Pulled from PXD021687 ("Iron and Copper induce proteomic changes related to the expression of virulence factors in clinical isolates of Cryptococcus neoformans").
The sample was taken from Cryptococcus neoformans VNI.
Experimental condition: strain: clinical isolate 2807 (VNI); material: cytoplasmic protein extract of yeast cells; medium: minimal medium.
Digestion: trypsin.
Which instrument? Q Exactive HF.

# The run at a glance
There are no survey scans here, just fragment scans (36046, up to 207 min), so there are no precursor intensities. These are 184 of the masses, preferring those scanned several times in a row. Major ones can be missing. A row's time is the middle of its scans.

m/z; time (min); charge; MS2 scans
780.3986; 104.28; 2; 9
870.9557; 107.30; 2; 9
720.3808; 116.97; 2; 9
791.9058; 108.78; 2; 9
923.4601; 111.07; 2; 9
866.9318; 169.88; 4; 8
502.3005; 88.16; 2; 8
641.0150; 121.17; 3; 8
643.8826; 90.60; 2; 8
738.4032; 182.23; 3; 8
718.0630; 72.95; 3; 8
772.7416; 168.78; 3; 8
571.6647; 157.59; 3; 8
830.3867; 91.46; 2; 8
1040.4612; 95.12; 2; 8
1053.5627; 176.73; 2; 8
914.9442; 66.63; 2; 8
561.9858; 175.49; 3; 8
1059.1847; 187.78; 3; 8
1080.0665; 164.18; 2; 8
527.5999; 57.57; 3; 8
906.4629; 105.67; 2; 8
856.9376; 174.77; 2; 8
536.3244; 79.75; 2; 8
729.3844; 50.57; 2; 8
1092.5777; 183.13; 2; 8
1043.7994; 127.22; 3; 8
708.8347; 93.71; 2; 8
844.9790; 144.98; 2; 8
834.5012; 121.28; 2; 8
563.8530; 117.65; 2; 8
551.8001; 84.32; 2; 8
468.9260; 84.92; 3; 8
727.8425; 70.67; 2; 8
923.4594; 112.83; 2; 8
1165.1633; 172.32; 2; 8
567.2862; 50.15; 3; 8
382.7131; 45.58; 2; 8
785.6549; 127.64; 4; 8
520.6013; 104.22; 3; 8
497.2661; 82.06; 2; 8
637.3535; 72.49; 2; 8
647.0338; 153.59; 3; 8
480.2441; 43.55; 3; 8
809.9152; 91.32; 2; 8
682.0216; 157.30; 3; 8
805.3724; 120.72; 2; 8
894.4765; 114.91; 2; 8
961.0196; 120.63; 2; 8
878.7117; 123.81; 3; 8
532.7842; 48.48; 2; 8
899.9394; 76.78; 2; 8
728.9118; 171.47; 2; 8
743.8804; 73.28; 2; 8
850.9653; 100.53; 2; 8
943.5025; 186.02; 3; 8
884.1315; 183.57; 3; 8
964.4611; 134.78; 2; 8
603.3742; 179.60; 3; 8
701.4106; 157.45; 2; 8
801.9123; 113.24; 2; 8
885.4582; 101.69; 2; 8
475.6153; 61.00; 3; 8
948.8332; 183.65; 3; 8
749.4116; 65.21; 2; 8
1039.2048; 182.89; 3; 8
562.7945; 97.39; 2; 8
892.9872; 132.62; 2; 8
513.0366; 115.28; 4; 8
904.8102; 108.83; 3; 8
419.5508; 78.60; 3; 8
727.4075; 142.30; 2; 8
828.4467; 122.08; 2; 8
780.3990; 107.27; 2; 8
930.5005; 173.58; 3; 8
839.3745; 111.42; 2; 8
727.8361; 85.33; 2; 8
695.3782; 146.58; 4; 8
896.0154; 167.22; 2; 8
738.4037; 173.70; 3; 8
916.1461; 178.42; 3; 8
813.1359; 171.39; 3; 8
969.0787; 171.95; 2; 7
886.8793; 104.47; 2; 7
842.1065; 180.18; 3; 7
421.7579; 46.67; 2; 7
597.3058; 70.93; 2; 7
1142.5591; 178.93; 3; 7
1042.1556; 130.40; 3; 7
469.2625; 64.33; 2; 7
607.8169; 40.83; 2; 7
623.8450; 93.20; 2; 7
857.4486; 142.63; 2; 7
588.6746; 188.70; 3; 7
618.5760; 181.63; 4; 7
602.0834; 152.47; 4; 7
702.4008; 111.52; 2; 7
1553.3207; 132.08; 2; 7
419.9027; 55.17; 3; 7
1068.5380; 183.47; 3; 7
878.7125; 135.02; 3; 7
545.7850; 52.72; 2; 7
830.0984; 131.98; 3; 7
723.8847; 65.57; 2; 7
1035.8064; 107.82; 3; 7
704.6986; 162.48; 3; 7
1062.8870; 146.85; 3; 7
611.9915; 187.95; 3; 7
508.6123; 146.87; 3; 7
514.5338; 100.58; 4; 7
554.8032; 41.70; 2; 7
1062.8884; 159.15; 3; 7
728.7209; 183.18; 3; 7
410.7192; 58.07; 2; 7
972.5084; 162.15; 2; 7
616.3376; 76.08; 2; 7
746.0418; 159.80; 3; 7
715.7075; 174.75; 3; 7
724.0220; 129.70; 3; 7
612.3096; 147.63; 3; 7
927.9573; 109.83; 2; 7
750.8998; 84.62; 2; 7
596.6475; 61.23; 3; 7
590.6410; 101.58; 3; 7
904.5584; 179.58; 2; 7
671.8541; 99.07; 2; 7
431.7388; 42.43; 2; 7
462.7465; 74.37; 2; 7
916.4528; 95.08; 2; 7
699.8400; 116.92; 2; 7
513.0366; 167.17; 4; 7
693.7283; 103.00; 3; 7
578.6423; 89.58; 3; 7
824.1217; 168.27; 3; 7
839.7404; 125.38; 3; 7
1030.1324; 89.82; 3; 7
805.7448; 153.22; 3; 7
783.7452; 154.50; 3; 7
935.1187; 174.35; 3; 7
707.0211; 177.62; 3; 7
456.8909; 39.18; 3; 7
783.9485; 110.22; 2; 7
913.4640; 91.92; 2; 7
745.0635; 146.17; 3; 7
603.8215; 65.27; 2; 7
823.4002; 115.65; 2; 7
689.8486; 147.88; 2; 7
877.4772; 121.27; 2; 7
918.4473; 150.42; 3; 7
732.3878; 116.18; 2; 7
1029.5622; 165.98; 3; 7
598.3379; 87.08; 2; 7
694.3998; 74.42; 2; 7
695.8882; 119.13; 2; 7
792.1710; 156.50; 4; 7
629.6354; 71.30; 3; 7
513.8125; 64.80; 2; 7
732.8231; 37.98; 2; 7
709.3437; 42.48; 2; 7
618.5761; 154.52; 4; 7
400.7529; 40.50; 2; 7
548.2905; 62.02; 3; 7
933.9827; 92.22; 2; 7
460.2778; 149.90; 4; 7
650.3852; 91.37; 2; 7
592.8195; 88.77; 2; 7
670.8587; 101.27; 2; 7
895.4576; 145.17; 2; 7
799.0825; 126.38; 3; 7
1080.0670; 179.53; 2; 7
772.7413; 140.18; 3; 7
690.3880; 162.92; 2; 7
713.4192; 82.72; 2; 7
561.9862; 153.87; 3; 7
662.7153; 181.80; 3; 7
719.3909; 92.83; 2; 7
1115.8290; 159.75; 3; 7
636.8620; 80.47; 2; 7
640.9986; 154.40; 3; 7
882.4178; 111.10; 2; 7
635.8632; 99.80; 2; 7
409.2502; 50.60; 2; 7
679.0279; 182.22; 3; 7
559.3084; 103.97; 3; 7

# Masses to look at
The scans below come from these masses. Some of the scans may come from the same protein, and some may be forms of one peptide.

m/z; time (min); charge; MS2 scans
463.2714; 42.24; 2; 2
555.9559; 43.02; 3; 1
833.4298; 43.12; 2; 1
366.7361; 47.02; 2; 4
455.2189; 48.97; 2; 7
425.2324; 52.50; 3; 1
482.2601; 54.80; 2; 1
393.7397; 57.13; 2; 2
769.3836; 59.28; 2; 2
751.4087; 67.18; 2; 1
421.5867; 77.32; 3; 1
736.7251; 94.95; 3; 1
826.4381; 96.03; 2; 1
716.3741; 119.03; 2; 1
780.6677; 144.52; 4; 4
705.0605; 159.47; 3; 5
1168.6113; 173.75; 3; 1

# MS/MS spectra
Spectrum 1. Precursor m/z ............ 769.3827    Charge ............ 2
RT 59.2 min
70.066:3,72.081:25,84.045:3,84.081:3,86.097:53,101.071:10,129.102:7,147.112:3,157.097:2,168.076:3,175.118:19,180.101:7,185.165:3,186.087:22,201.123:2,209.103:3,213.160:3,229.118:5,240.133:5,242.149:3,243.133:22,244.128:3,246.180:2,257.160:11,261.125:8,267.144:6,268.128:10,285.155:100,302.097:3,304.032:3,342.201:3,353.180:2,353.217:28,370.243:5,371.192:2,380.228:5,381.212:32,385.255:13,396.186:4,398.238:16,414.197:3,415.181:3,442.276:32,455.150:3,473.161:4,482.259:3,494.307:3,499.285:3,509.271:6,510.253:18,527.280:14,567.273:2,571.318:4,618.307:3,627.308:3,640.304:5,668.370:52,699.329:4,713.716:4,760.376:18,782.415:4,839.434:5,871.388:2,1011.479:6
Best candidate: QGVLEGDGNPEGPIR 0.99
Ion assignments: 285.155: b3, 86.097: immonium L/I, 668.370: y6, 442.276: y4, 381.212: b4-NH3, 72.081: immonium V, 243.133: internal LE, 186.087: b2, 175.118: y1, 760.376: precursor-H2O^2+, 510.253: b5-NH3, 398.238: b4, 527.280: b5, 385.255: y3, 257.160: a3, 268.128: b3-NH3, 101.071: a1, 129.102: internal GV-CO, 267.144: b3-H2O, 509.271: b5-H2O, 1011.479: y10, 839.434: y8, 370.243: a4, 380.228: b4-H2O, 699.329: b7, 782.415: y7, 571.318: y5, 70.066: immonium P, 168.076: b2-H2O, 627.308: y12^2+, 213.160: internal VL, 84.045: immonium E-H2O, 342.201: internal VLE, 302.097: internal EGD, 499.285: a5, 415.181: internal LEGD, 185.165: internal VL-CO, 618.307: y12-H2O^2+, 567.273: b6-NH3, 157.097: internal GV

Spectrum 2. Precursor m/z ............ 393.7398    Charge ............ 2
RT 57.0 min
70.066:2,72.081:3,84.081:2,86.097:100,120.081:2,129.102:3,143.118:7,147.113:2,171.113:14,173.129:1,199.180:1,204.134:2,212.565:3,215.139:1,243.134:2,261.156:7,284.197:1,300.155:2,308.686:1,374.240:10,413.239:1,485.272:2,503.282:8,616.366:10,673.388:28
Best candidate: LGLELGGK 0.99
Ion assignments: 86.097: immonium L/I, 673.388: y7, 171.113: b2, 616.366: y6, 374.240: y4, 503.282: y5, 261.156: y3, 143.118: a2, 129.102: y1-H2O, 204.134: y2, 243.134: internal LE, 485.272: y5-H2O, 300.155: internal GLE, 84.081: immonium K-NH3, 147.113: y1, 284.197: b3, 413.239: b4, 215.139: internal LE-CO, 308.686: y6^2+

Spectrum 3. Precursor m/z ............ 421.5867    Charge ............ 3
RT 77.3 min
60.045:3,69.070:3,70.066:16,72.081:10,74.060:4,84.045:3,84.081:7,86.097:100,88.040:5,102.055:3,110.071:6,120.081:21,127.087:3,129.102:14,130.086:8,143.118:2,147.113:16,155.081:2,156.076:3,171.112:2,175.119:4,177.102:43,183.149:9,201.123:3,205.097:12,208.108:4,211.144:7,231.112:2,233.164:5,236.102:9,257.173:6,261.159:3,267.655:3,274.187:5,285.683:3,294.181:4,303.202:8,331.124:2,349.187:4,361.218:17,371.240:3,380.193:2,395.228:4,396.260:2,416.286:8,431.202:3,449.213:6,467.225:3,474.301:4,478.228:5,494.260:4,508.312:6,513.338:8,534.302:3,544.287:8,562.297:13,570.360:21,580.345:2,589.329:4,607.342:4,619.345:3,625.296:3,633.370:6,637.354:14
Best candidate: EIHSILGPLGVK 0.99
Ion assignments: 86.097: immonium L/I, 570.360: y6, 70.066: immonium P, 147.113: y1, 129.102: y1-H2O, 562.297: b5-H2O, 72.081: immonium V, 183.149: internal PL-CO, 513.338: y5, 416.286: y4, 303.202: y3, 130.086: y1-NH3, 211.144: internal PL, 84.081: immonium K-NH3, 449.213: b4-H2O, 257.173: y5^2+, 110.071: immonium H, 74.060: y1^2+, 84.045: immonium E-H2O, 467.225: b4, 201.123: internal SI, 102.055: a1, 60.045: immonium S, 285.683: y6^2+, 127.087: internal GP-CO, 155.081: internal GP, 380.193: b3, 143.118: internal LG-CO, 171.112: internal LG

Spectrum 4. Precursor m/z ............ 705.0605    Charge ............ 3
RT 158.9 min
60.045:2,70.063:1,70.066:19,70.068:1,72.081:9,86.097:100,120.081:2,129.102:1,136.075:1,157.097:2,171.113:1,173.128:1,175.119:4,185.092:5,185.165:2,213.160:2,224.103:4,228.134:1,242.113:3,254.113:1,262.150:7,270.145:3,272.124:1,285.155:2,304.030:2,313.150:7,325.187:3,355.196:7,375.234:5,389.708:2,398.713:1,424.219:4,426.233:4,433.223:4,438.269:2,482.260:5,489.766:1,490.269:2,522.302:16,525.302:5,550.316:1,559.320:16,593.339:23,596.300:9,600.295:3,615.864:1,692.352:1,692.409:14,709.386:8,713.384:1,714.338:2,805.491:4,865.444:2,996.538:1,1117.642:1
Best candidate: PSSPINISSLPSGALVAFISR 0.90
Ion assignments: 86.097: immonium L/I, 593.339: y5, 70.066: immonium P, 559.320: y11^2+, 522.302: y4, 692.409: y6, 596.300: b6, 72.081: immonium V, 709.386: b7, 262.150: y2, 355.196: internal LPSG, 313.150: internal PSGA, 185.092: b2, 482.260: b5, 375.234: y3, 525.302: internal PINIS, 426.233: internal PSGAL, 175.119: y1, 224.103: internal PSG-H2O, 805.491: y7, 242.113: internal PSG, 325.187: internal PIN, 865.444: b9-H2O, 60.045: immonium S, 120.081: immonium F, 185.165: internal LV-CO, 438.269: internal PINI, 157.097: a2, 213.160: internal LV, 615.864: y12^2+, 254.113: b3-H2O, 1117.642: y11, 272.124: b3, 171.113: internal VA, 228.134: internal IN, 996.538: b10, 550.316: y11-H2O^2+

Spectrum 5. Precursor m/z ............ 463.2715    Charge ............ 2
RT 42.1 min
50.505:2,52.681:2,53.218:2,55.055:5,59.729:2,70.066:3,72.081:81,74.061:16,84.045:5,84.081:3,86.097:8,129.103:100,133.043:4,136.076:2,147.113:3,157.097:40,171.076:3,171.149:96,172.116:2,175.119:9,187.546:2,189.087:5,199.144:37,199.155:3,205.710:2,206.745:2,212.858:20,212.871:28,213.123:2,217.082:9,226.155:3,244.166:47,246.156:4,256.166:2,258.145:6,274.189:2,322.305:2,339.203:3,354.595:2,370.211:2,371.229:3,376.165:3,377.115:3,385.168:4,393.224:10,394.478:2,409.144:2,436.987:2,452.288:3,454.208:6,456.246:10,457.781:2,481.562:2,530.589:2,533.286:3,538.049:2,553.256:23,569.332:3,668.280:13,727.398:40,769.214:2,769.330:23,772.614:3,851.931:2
Best candidate: VVPEEKPK 0.70
Ion assignments: 129.103: y1-H2O, 171.149: a2, 72.081: immonium V, 244.166: y2, 727.398: y6, 199.144: b2, 84.045: immonium E-H2O, 226.155: y2-H2O, 84.081: immonium K-NH3, 70.066: immonium P, 147.113: y1
Looks chimeric with: GVTDC(+57.02)FAR (2+), giving 157.097: b2, 175.119: y1, 246.156: y2, 258.145: b3, 393.224: y3, 553.256: y4, 668.280: y5, 769.330: y6

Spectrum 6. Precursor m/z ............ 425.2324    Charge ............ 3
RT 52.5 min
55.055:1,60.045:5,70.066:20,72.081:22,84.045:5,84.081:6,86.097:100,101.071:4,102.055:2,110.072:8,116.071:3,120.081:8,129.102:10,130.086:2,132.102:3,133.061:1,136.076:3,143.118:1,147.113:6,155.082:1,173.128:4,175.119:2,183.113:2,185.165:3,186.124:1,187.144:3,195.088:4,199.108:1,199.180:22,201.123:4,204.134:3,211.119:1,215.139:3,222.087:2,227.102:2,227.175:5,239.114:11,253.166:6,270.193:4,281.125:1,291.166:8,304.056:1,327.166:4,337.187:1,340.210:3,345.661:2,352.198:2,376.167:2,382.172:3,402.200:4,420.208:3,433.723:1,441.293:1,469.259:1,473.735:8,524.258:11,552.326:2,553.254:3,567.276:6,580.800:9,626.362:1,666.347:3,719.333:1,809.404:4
Best candidate: LLSGGWEIDVGK 0.25
Ion assignments: 86.097: immonium L/I, 199.180: a2, 72.081: immonium V, 524.258: y10^2+, 129.102: y1-H2O, 580.800: y11^2+, 147.113: y1, 84.081: immonium K-NH3, 227.175: b2, 60.045: immonium S, 84.045: immonium E-H2O, 173.128: internal LS-CO, 201.123: internal LS, 204.134: y2, 130.086: y1-NH3, 102.055: immonium E, 183.113: internal LS-H2O, 186.124: y2-H2O

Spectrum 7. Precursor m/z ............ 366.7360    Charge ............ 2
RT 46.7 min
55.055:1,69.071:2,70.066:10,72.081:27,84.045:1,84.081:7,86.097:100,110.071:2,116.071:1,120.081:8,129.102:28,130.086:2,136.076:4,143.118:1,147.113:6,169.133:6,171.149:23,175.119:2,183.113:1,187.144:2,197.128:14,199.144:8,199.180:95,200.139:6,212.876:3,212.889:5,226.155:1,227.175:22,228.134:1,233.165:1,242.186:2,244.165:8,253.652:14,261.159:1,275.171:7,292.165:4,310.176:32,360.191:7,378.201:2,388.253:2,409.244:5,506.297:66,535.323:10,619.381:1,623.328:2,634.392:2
Best candidate: LIKGSSK 0.90
Ion assignments: 86.097: immonium L/I, 199.180: a2, 506.297: y5, 129.102: y1-H2O, 227.175: b2, 253.652: y5^2+, 360.191: y4-H2O, 84.081: immonium K-NH3, 147.113: y1, 130.086: y1-NH3, 242.186: internal IK, 378.201: y4, 619.381: y6

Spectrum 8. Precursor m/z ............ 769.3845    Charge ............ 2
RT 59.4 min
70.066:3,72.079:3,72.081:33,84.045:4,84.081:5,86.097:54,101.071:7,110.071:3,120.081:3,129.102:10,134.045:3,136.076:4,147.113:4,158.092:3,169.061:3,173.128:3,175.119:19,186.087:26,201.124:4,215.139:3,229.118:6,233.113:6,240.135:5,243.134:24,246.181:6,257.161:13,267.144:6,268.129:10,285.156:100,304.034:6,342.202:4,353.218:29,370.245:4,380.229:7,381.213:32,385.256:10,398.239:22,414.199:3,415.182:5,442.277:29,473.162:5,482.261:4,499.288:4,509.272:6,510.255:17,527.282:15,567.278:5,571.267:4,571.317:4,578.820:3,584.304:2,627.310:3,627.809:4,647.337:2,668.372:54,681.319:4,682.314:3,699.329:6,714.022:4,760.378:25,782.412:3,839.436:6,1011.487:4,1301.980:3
Same precursor as scan 1 and at about the same time. Recurring here: that scan's y3, y4, y5, y6, y7, y8, y10 and y12^2+.
Best candidate: QGVLEGDGNPEGPIR 0.99
Ion assignments: 285.156: b3, 668.372: y6, 86.097: immonium L/I, 72.081: immonium V, 381.213: b4-NH3, 442.277: y4, 186.087: b2, 760.378: precursor-H2O^2+, 243.134: internal LE, 398.239: b4, 175.119: y1, 510.255: b5-NH3, 527.282: b5, 257.161: a3, 268.129: b3-NH3, 385.256: y3, 380.229: b4-H2O, 101.071: a1, 509.272: b5-H2O, 267.144: b3-H2O, 839.436: y8, 699.329: b7, 567.278: b6-NH3, 415.182: internal LEGD, 342.202: internal VLE, 84.045: immonium E-H2O, 571.317: y5, 1011.487: y10, 370.245: a4, 499.288: a5, 681.319: b7-H2O, 627.809: y12^2+ 13C, 70.066: immonium P, 215.139: internal LE-CO, 627.310: y12^2+, 158.092: a2, 169.061: b2-NH3, 782.412: y7, 584.304: b6

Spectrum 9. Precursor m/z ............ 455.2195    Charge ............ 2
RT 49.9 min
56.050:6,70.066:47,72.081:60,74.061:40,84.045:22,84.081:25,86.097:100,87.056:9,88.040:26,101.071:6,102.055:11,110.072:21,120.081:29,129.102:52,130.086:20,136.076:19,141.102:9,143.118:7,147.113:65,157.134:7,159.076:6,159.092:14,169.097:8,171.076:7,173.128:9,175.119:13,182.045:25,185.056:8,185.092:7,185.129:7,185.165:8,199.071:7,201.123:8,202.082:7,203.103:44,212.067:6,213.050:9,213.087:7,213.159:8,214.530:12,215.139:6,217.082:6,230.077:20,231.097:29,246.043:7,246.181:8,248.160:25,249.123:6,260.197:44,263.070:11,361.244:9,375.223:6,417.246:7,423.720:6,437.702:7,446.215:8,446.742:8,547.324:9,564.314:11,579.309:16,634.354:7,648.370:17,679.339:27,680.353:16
Best candidate: DNTGFDIK 0.95
Ion assignments: 86.097: immonium L/I, 147.113: y1, 129.102: y1-H2O, 260.197: y2, 74.061: immonium T, 120.081: immonium F, 88.040: a1, 84.081: immonium K-NH3, 230.077: b2, 130.086: y1-NH3, 579.309: y5, 213.050: b2-NH3, 87.056: immonium N, 446.215: precursor-H2O^2+, 202.082: a2, 375.223: y3, 212.067: b2-H2O

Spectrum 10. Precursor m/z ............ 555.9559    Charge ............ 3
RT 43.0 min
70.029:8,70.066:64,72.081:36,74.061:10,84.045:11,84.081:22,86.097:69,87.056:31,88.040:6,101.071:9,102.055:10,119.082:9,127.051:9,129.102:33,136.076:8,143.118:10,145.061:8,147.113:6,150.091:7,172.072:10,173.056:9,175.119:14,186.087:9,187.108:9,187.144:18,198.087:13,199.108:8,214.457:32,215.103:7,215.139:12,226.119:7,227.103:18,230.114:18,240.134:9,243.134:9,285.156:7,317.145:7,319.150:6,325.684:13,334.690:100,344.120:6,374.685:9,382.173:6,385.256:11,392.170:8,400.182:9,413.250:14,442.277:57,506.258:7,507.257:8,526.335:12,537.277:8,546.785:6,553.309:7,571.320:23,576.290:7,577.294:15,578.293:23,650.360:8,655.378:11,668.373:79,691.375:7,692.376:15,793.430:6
Against scan 8, this peptide measures about 128.09 Da heavier. The peaks in common include that scan's y1, y3, y4, y5 and y6. Moved by the same mass: scan 8's b3 to 413.250 (b4 here), b4 to 526.335 (b5 here), b5 to 655.378 (b6 here).
Best candidate: KQGVLEGDGNPEGPIR 0.99
Ion assignments: 334.690: y6^2+, 668.373: y6, 86.097: immonium L/I, 70.066: immonium P, 442.277: y4, 72.081: immonium V, 87.056: immonium N, 571.320: y5, 84.081: immonium K-NH3, 227.103: internal PE, 413.250: b4, 175.119: y1, 325.684: y6-H2O^2+, 215.139: internal LE-CO, 526.335: b5, 655.378: b6, 84.045: immonium E-H2O, 385.256: y3, 172.072: internal GN, 102.055: immonium E, 240.134: b2-NH3, 243.134: internal LE, 173.056: internal GD, 101.071: immonium Q, 186.087: internal QG, 650.360: y6-H2O, 145.061: internal GD-CO, 199.108: internal PE-CO, 553.309: y5-H2O, 285.156: internal QGV, 344.120: internal GDGN, 88.040: immonium D

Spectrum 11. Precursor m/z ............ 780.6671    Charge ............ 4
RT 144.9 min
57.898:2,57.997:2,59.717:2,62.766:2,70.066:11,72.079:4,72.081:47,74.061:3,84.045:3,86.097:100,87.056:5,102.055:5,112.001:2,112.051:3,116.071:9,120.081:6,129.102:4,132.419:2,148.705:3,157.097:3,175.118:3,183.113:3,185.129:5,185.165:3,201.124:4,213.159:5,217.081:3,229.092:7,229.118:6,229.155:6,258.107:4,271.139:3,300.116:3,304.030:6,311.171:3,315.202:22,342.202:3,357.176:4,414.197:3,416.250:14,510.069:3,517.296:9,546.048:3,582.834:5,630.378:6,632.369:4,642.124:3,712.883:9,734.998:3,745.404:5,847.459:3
Best candidate: none found

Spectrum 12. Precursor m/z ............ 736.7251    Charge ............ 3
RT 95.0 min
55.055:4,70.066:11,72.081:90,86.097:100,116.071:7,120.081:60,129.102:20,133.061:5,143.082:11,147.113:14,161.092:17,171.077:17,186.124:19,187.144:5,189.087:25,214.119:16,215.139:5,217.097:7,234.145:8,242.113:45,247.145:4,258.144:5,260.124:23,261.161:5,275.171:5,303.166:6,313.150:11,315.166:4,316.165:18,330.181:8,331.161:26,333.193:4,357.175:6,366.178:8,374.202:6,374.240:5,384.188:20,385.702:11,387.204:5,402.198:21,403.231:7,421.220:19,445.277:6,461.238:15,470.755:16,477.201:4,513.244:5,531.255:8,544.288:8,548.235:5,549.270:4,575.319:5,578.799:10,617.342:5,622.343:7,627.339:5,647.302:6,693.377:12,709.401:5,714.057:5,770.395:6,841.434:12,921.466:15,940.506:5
Best candidate: RPTAMNVAVFSLPSYEAVQK 0.90
Ion assignments: 86.097: immonium L/I, 72.081: immonium V, 120.081: immonium F, 129.102: y1-H2O, 421.220: b8^2+, 186.124: internal NV-CO, 470.755: b9^2+, 214.119: internal NV, 921.466: y8, 461.238: y8^2+, 147.113: y1, 841.434: b8, 70.066: immonium P, 385.702: b7^2+, 578.799: b11-H2O^2+, 544.288: b10^2+, 770.395: b7, 445.277: y4, 647.302: internal PSYEAV, 548.235: internal PSYEA, 275.171: y2, 940.506: b9, 374.240: y3, 258.144: y2-NH3, 477.201: internal PSYE, 247.145: internal VF
Looks chimeric with: STAAAFLEGKPNITLASSTISK (3+), giving 189.087: b2, 234.145: y2, 260.124: b3, 331.161: b4, 402.198: b5, 549.270: b6, 622.343: y6, 693.377: y7

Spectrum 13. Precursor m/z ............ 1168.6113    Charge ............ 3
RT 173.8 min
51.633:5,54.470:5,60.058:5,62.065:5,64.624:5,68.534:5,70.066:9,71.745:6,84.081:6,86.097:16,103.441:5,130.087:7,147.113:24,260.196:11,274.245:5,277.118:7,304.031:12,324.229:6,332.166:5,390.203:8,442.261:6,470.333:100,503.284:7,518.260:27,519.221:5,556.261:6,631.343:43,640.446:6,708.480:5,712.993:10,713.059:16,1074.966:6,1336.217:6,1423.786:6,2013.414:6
Best candidate: QIFEIPFPPSGALPSELEIEGAAGDNPSGLPLLK 0.60
Ion assignments: 470.333: y4, 631.343: b5, 518.260: b4, 147.113: y1, 86.097: immonium L/I, 260.196: y2, 70.066: immonium P, 390.203: internal IFE, 277.118: internal FE, 503.284: internal IFEI, 130.087: y1-NH3, 324.229: internal LPL, 556.261: internal PSELE, 84.081: immonium K-NH3

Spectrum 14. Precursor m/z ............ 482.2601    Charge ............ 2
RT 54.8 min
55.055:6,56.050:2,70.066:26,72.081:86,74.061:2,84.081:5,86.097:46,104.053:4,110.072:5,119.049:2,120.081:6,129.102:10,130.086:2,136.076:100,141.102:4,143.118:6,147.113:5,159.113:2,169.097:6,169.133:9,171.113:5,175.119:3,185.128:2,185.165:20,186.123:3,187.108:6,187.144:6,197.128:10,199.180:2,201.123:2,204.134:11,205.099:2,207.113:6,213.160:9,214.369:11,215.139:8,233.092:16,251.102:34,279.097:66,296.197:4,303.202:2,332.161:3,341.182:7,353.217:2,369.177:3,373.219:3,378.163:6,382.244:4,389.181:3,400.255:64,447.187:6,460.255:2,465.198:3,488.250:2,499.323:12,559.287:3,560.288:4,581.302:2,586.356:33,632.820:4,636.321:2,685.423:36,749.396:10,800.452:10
Best candidate: YDVSVPVGK 0.99
Ion assignments: 136.076: immonium Y, 72.081: immonium V, 279.097: b2, 400.255: y4, 685.423: y7, 251.102: a2, 586.356: y6, 70.066: immonium P, 499.323: y5, 204.134: y2, 129.102: y1-H2O, 197.128: internal VP, 800.452: y8, 169.133: internal VP-CO, 447.187: b4-H2O, 187.108: y2-NH3, 378.163: b3, 147.113: y1, 84.081: immonium K-NH3, 296.197: internal VPV, 382.244: y4-H2O, 186.123: y2-H2O, 465.198: b4, 130.086: y1-NH3, 303.202: y3, 353.217: internal VPVG

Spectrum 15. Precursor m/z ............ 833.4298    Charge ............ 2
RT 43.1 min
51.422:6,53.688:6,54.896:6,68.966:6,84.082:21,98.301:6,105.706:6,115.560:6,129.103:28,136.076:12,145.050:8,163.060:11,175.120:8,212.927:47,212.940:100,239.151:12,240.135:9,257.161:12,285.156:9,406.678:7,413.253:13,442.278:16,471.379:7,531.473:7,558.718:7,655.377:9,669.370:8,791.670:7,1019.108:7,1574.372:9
Same neutral mass as scan 10, in a different charge state and at about the same time. Shared peaks include scan 10's b4, b6, y1 and y4.
Best candidate: KQGVLEGDGNPEGPIR 0.90
Ion assignments: 84.082: immonium K-NH3, 442.278: y4, 413.253: b4, 257.161: b2, 239.151: b2-H2O, 240.135: b2-NH3, 655.377: b6, 175.120: y1

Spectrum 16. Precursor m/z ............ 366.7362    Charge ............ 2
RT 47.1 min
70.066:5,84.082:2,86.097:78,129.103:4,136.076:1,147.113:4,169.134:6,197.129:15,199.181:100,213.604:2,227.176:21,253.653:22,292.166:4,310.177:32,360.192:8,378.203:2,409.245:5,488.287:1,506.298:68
The same precursor as scan 7 and at about the same time. Recurring here: scan 7's b2, y1, y4, y5 and y5^2+.
Best candidate: LIKGSSK 0.90
Ion assignments: 199.181: a2, 86.097: immonium L/I, 506.298: y5, 253.653: y5^2+, 227.176: b2, 360.192: y4-H2O, 129.103: y1-H2O, 147.113: y1, 378.203: y4, 84.082: immonium K-NH3, 488.287: y5-H2O

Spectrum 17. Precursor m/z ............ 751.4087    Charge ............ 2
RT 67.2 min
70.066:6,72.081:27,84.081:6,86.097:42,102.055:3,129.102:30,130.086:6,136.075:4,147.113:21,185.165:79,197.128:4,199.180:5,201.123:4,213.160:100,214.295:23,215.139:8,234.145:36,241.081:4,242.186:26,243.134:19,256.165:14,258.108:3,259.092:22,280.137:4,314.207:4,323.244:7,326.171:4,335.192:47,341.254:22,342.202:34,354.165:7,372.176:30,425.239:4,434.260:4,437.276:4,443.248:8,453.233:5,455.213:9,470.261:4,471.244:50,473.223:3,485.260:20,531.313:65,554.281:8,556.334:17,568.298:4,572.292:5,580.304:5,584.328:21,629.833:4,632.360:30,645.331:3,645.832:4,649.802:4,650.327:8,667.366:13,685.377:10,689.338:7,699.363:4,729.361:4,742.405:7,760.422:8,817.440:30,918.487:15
Best candidate: no peptide assigned

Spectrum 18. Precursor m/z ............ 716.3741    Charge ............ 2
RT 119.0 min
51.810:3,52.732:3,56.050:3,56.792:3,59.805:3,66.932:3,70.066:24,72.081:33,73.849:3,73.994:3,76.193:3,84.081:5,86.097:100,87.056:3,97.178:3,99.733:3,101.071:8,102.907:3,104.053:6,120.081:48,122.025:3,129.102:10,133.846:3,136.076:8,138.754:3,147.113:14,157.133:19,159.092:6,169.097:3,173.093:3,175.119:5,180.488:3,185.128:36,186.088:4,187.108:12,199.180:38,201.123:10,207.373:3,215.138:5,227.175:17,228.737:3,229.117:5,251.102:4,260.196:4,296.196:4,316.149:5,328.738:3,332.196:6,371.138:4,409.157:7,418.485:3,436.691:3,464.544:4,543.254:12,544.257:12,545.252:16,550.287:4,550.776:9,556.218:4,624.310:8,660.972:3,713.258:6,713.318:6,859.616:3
Best candidate: no confident match

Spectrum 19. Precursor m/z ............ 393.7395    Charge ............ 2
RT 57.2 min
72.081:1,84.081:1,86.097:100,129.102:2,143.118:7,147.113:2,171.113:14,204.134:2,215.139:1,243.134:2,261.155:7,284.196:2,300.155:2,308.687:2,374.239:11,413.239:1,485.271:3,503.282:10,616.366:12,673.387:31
The same precursor as scan 2 and at about the same time. The peaks in common include scan 2's y1, y2, y3, y4, y5, y6, y6^2+ and y7.
Best candidate: LGLELGGK 0.99
Ion assignments: 86.097: immonium L/I, 673.387: y7, 171.113: b2, 616.366: y6, 374.239: y4, 503.282: y5, 261.155: y3, 143.118: a2, 485.271: y5-H2O, 129.102: y1-H2O, 243.134: internal LE, 204.134: y2, 284.196: b3, 300.155: internal GLE, 147.113: y1, 308.687: y6^2+, 413.239: b4, 84.081: immonium K-NH3, 215.139: internal LE-CO

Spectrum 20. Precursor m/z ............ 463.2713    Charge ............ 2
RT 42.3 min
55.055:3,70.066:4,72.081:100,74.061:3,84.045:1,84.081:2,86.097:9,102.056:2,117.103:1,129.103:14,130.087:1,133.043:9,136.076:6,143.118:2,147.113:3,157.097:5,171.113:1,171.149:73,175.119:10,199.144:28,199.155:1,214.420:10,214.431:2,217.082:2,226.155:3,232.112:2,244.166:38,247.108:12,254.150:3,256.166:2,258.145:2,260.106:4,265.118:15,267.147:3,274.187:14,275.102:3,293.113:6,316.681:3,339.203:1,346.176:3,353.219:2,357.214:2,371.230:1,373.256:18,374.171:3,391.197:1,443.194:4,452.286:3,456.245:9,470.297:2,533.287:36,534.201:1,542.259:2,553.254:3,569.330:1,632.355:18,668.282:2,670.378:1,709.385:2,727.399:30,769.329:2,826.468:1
Best candidate: VVPEEKPK 0.95
Ion assignments: 72.081: immonium V, 171.149: a2, 244.166: y2, 727.399: y6, 199.144: b2, 129.103: y1-H2O, 70.066: immonium P, 226.155: y2-H2O, 147.113: y1, 102.056: immonium E, 709.385: y6-H2O, 84.081: immonium K-NH3, 84.045: immonium E-H2O, 826.468: y7, 130.087: y1-NH3
Looks chimeric with: GVTDC(+57.02)FAR (2+), giving 157.097: b2, 175.119: y1, 258.145: b3, 553.254: y4, 668.282: y5, 769.329: y6

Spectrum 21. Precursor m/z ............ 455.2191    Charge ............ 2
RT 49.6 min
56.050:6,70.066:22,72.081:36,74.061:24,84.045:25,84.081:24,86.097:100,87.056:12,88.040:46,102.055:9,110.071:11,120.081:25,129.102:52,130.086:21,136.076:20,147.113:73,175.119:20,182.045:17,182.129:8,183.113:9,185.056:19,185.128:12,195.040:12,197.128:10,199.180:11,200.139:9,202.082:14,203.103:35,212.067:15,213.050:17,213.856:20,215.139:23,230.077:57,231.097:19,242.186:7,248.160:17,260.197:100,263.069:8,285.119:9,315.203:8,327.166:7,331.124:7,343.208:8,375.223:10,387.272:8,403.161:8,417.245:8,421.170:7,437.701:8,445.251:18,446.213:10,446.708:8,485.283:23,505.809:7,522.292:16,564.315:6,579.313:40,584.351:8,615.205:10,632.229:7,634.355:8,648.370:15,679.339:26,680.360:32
Same precursor as scan 9 and at about the same time. Shared peaks include scan 9's b2, y1, y2, y3 and y5.
Best candidate: DNTGFDIK 0.99
Ion assignments: 86.097: immonium L/I, 260.197: y2, 147.113: y1, 230.077: b2, 129.102: y1-H2O, 88.040: a1, 579.313: y5, 680.360: y6, 120.081: immonium F, 74.061: immonium T, 84.081: immonium K-NH3, 130.086: y1-NH3, 213.050: b2-NH3, 522.292: y4, 212.067: b2-H2O, 202.082: a2, 87.056: immonium N, 375.223: y3, 446.213: precursor-H2O^2+, 446.708: precursor-NH3^2+, 421.170: internal TGFD, 331.124: b3, 242.186: y2-H2O, 632.229: b6-H2O

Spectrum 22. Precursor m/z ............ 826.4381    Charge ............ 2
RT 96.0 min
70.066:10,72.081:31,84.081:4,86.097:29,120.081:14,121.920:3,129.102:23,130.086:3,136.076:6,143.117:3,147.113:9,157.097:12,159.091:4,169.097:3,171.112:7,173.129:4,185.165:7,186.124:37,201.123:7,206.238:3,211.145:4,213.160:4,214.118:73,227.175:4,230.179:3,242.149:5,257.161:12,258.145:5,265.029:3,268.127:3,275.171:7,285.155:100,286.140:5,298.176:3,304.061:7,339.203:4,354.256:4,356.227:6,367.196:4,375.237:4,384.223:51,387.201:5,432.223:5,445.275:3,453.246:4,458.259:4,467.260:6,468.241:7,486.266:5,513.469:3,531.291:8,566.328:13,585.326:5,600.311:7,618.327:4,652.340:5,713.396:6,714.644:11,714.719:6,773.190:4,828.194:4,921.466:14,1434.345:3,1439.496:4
Against scan 12, this peptide measures about 556.29 Da lighter. Shared peaks include scan 12's y1, y2, y4 and y8. Moved by the same mass: scan 12's b9 to 384.223 (b4 here).
Best candidate: NVAVFSLPSYEAVQK 0.99
Ion assignments: 285.155: b3, 214.118: b2, 384.223: b4, 186.124: a2, 72.081: immonium V, 86.097: immonium L/I, 129.102: y1-H2O, 921.466: y8, 120.081: immonium F, 257.161: a3, 70.066: immonium P, 147.113: y1, 531.291: b5, 275.171: y2, 600.311: b6-H2O, 201.123: internal SL, 171.112: internal VA, 713.396: b7-H2O, 136.076: immonium Y, 356.227: y3-H2O, 258.145: y2-NH3, 211.145: internal LP, 84.081: immonium K-NH3, 173.129: internal SL-CO, 618.327: b6, 367.196: b4-NH3, 298.176: internal SLP, 445.275: y4, 130.086: y1-NH3, 143.117: internal VA-CO, 268.127: b3-NH3

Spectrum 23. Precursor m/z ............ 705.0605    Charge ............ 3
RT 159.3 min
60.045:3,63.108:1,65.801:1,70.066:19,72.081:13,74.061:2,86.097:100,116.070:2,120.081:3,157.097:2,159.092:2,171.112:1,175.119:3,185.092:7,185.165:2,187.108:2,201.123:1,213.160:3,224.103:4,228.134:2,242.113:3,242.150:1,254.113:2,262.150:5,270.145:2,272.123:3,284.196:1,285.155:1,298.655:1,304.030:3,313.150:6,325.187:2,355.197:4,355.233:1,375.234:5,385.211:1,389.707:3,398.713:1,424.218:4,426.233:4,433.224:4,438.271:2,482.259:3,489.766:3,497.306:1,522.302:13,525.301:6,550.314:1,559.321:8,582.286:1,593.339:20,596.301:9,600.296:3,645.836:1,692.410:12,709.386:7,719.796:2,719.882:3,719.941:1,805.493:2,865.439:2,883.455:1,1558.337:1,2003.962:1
Same precursor as scan 4 and at about the same time. Recurring here: scan 4's y1, y2, y3, y4, y5, y6, y7 and y11^2+.
Best candidate: PSSPINISSLPSGALVAFISR 0.90
Ion assignments: 86.097: immonium L/I, 593.339: y5, 70.066: immonium P, 522.302: y4, 72.081: immonium V, 692.410: y6, 596.301: b6, 559.321: y11^2+, 709.386: b7, 185.092: b2, 313.150: internal PSGA, 525.301: internal PINIS, 262.150: y2, 375.234: y3, 224.103: internal PSG-H2O, 355.197: internal LPSG, 426.233: internal PSGAL, 242.113: internal PSG, 482.259: b5, 120.081: immonium F, 175.119: y1, 213.160: internal LV, 60.045: immonium S, 272.123: b3, 865.439: b9-H2O, 254.113: b3-H2O, 185.165: internal LV-CO, 805.493: y7, 157.097: a2, 228.134: internal IN, 325.187: internal PIN, 438.271: internal PINI, 550.314: y11-H2O^2+, 171.112: internal VA, 242.150: internal GAL, 201.123: internal IS, 355.233: internal ALVA, 284.196: internal ALV, 883.455: b9

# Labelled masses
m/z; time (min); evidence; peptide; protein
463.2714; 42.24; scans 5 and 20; VVPEEKPK; non-specific serine/threonine protein kinase (J9VMH6)
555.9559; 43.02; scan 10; KQGVLEGDGNPEGPIR; D-lactate dehydrogenase (J9VHX2)
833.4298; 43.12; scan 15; KQGVLEGDGNPEGPIR; D-lactate dehydrogenase (J9VHX2)
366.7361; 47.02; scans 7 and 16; LIKGSSK; non-specific serine/threonine protein kinase (J9VMH6)
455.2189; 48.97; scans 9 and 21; DNTGFDIK; D-lactate dehydrogenase (J9VHX2)
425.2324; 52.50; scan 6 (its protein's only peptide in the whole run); LLSGGWEIDVGK (only a guess); Alpha-1,3/1,6-mannosyltransferase ALG2 (J9VLR3), if the peptide is right (rests on one peptide)
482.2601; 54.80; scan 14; YDVSVPVGK; D-lactate dehydrogenase (J9VHX2)
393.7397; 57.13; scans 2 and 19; LGLELGGK; Uncharacterized protein (J9VLS7)
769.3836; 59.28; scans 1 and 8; QGVLEGDGNPEGPIR; D-lactate dehydrogenase (J9VHX2)
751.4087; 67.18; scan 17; unknown; -
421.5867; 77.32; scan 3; EIHSILGPLGVK; Membrane fraction protein (J9VPB7)
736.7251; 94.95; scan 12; RPTAMNVAVFSLPSYEAVQK; D-lactate dehydrogenase (J9VHX2)
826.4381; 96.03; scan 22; NVAVFSLPSYEAVQK; D-lactate dehydrogenase (J9VHX2)
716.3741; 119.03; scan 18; unknown; -
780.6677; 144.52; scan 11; unknown; -
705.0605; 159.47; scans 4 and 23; PSSPINISSLPSGALVAFISR; S-methyl-5'-thioadenosine phosphorylase (J9VDD8)
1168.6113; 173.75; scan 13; QIFEIPFPPSGALPSELEIEGAAGDNPSGLPLLK (uncertain); Uncharacterized protein (J9VLS7), if the peptide is right

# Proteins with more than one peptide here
- Scans 1, 8, 9, 10, 12, 14, 15, 21 and 22: 6 peptides of D-lactate dehydrogenase (CNAG_02664, J9VHX2). These scans cover residues 247-254, 277-296, 409-417 and 431-446 of its 537 residues.
- Scans 7, 16 and 20: 2 peptides of non-specific serine/threonine protein kinase (CNAG_00745, J9VMH6). These scans cover residues 422-428 and 944-951 of its 956 residues. Scan 5 may belong here too.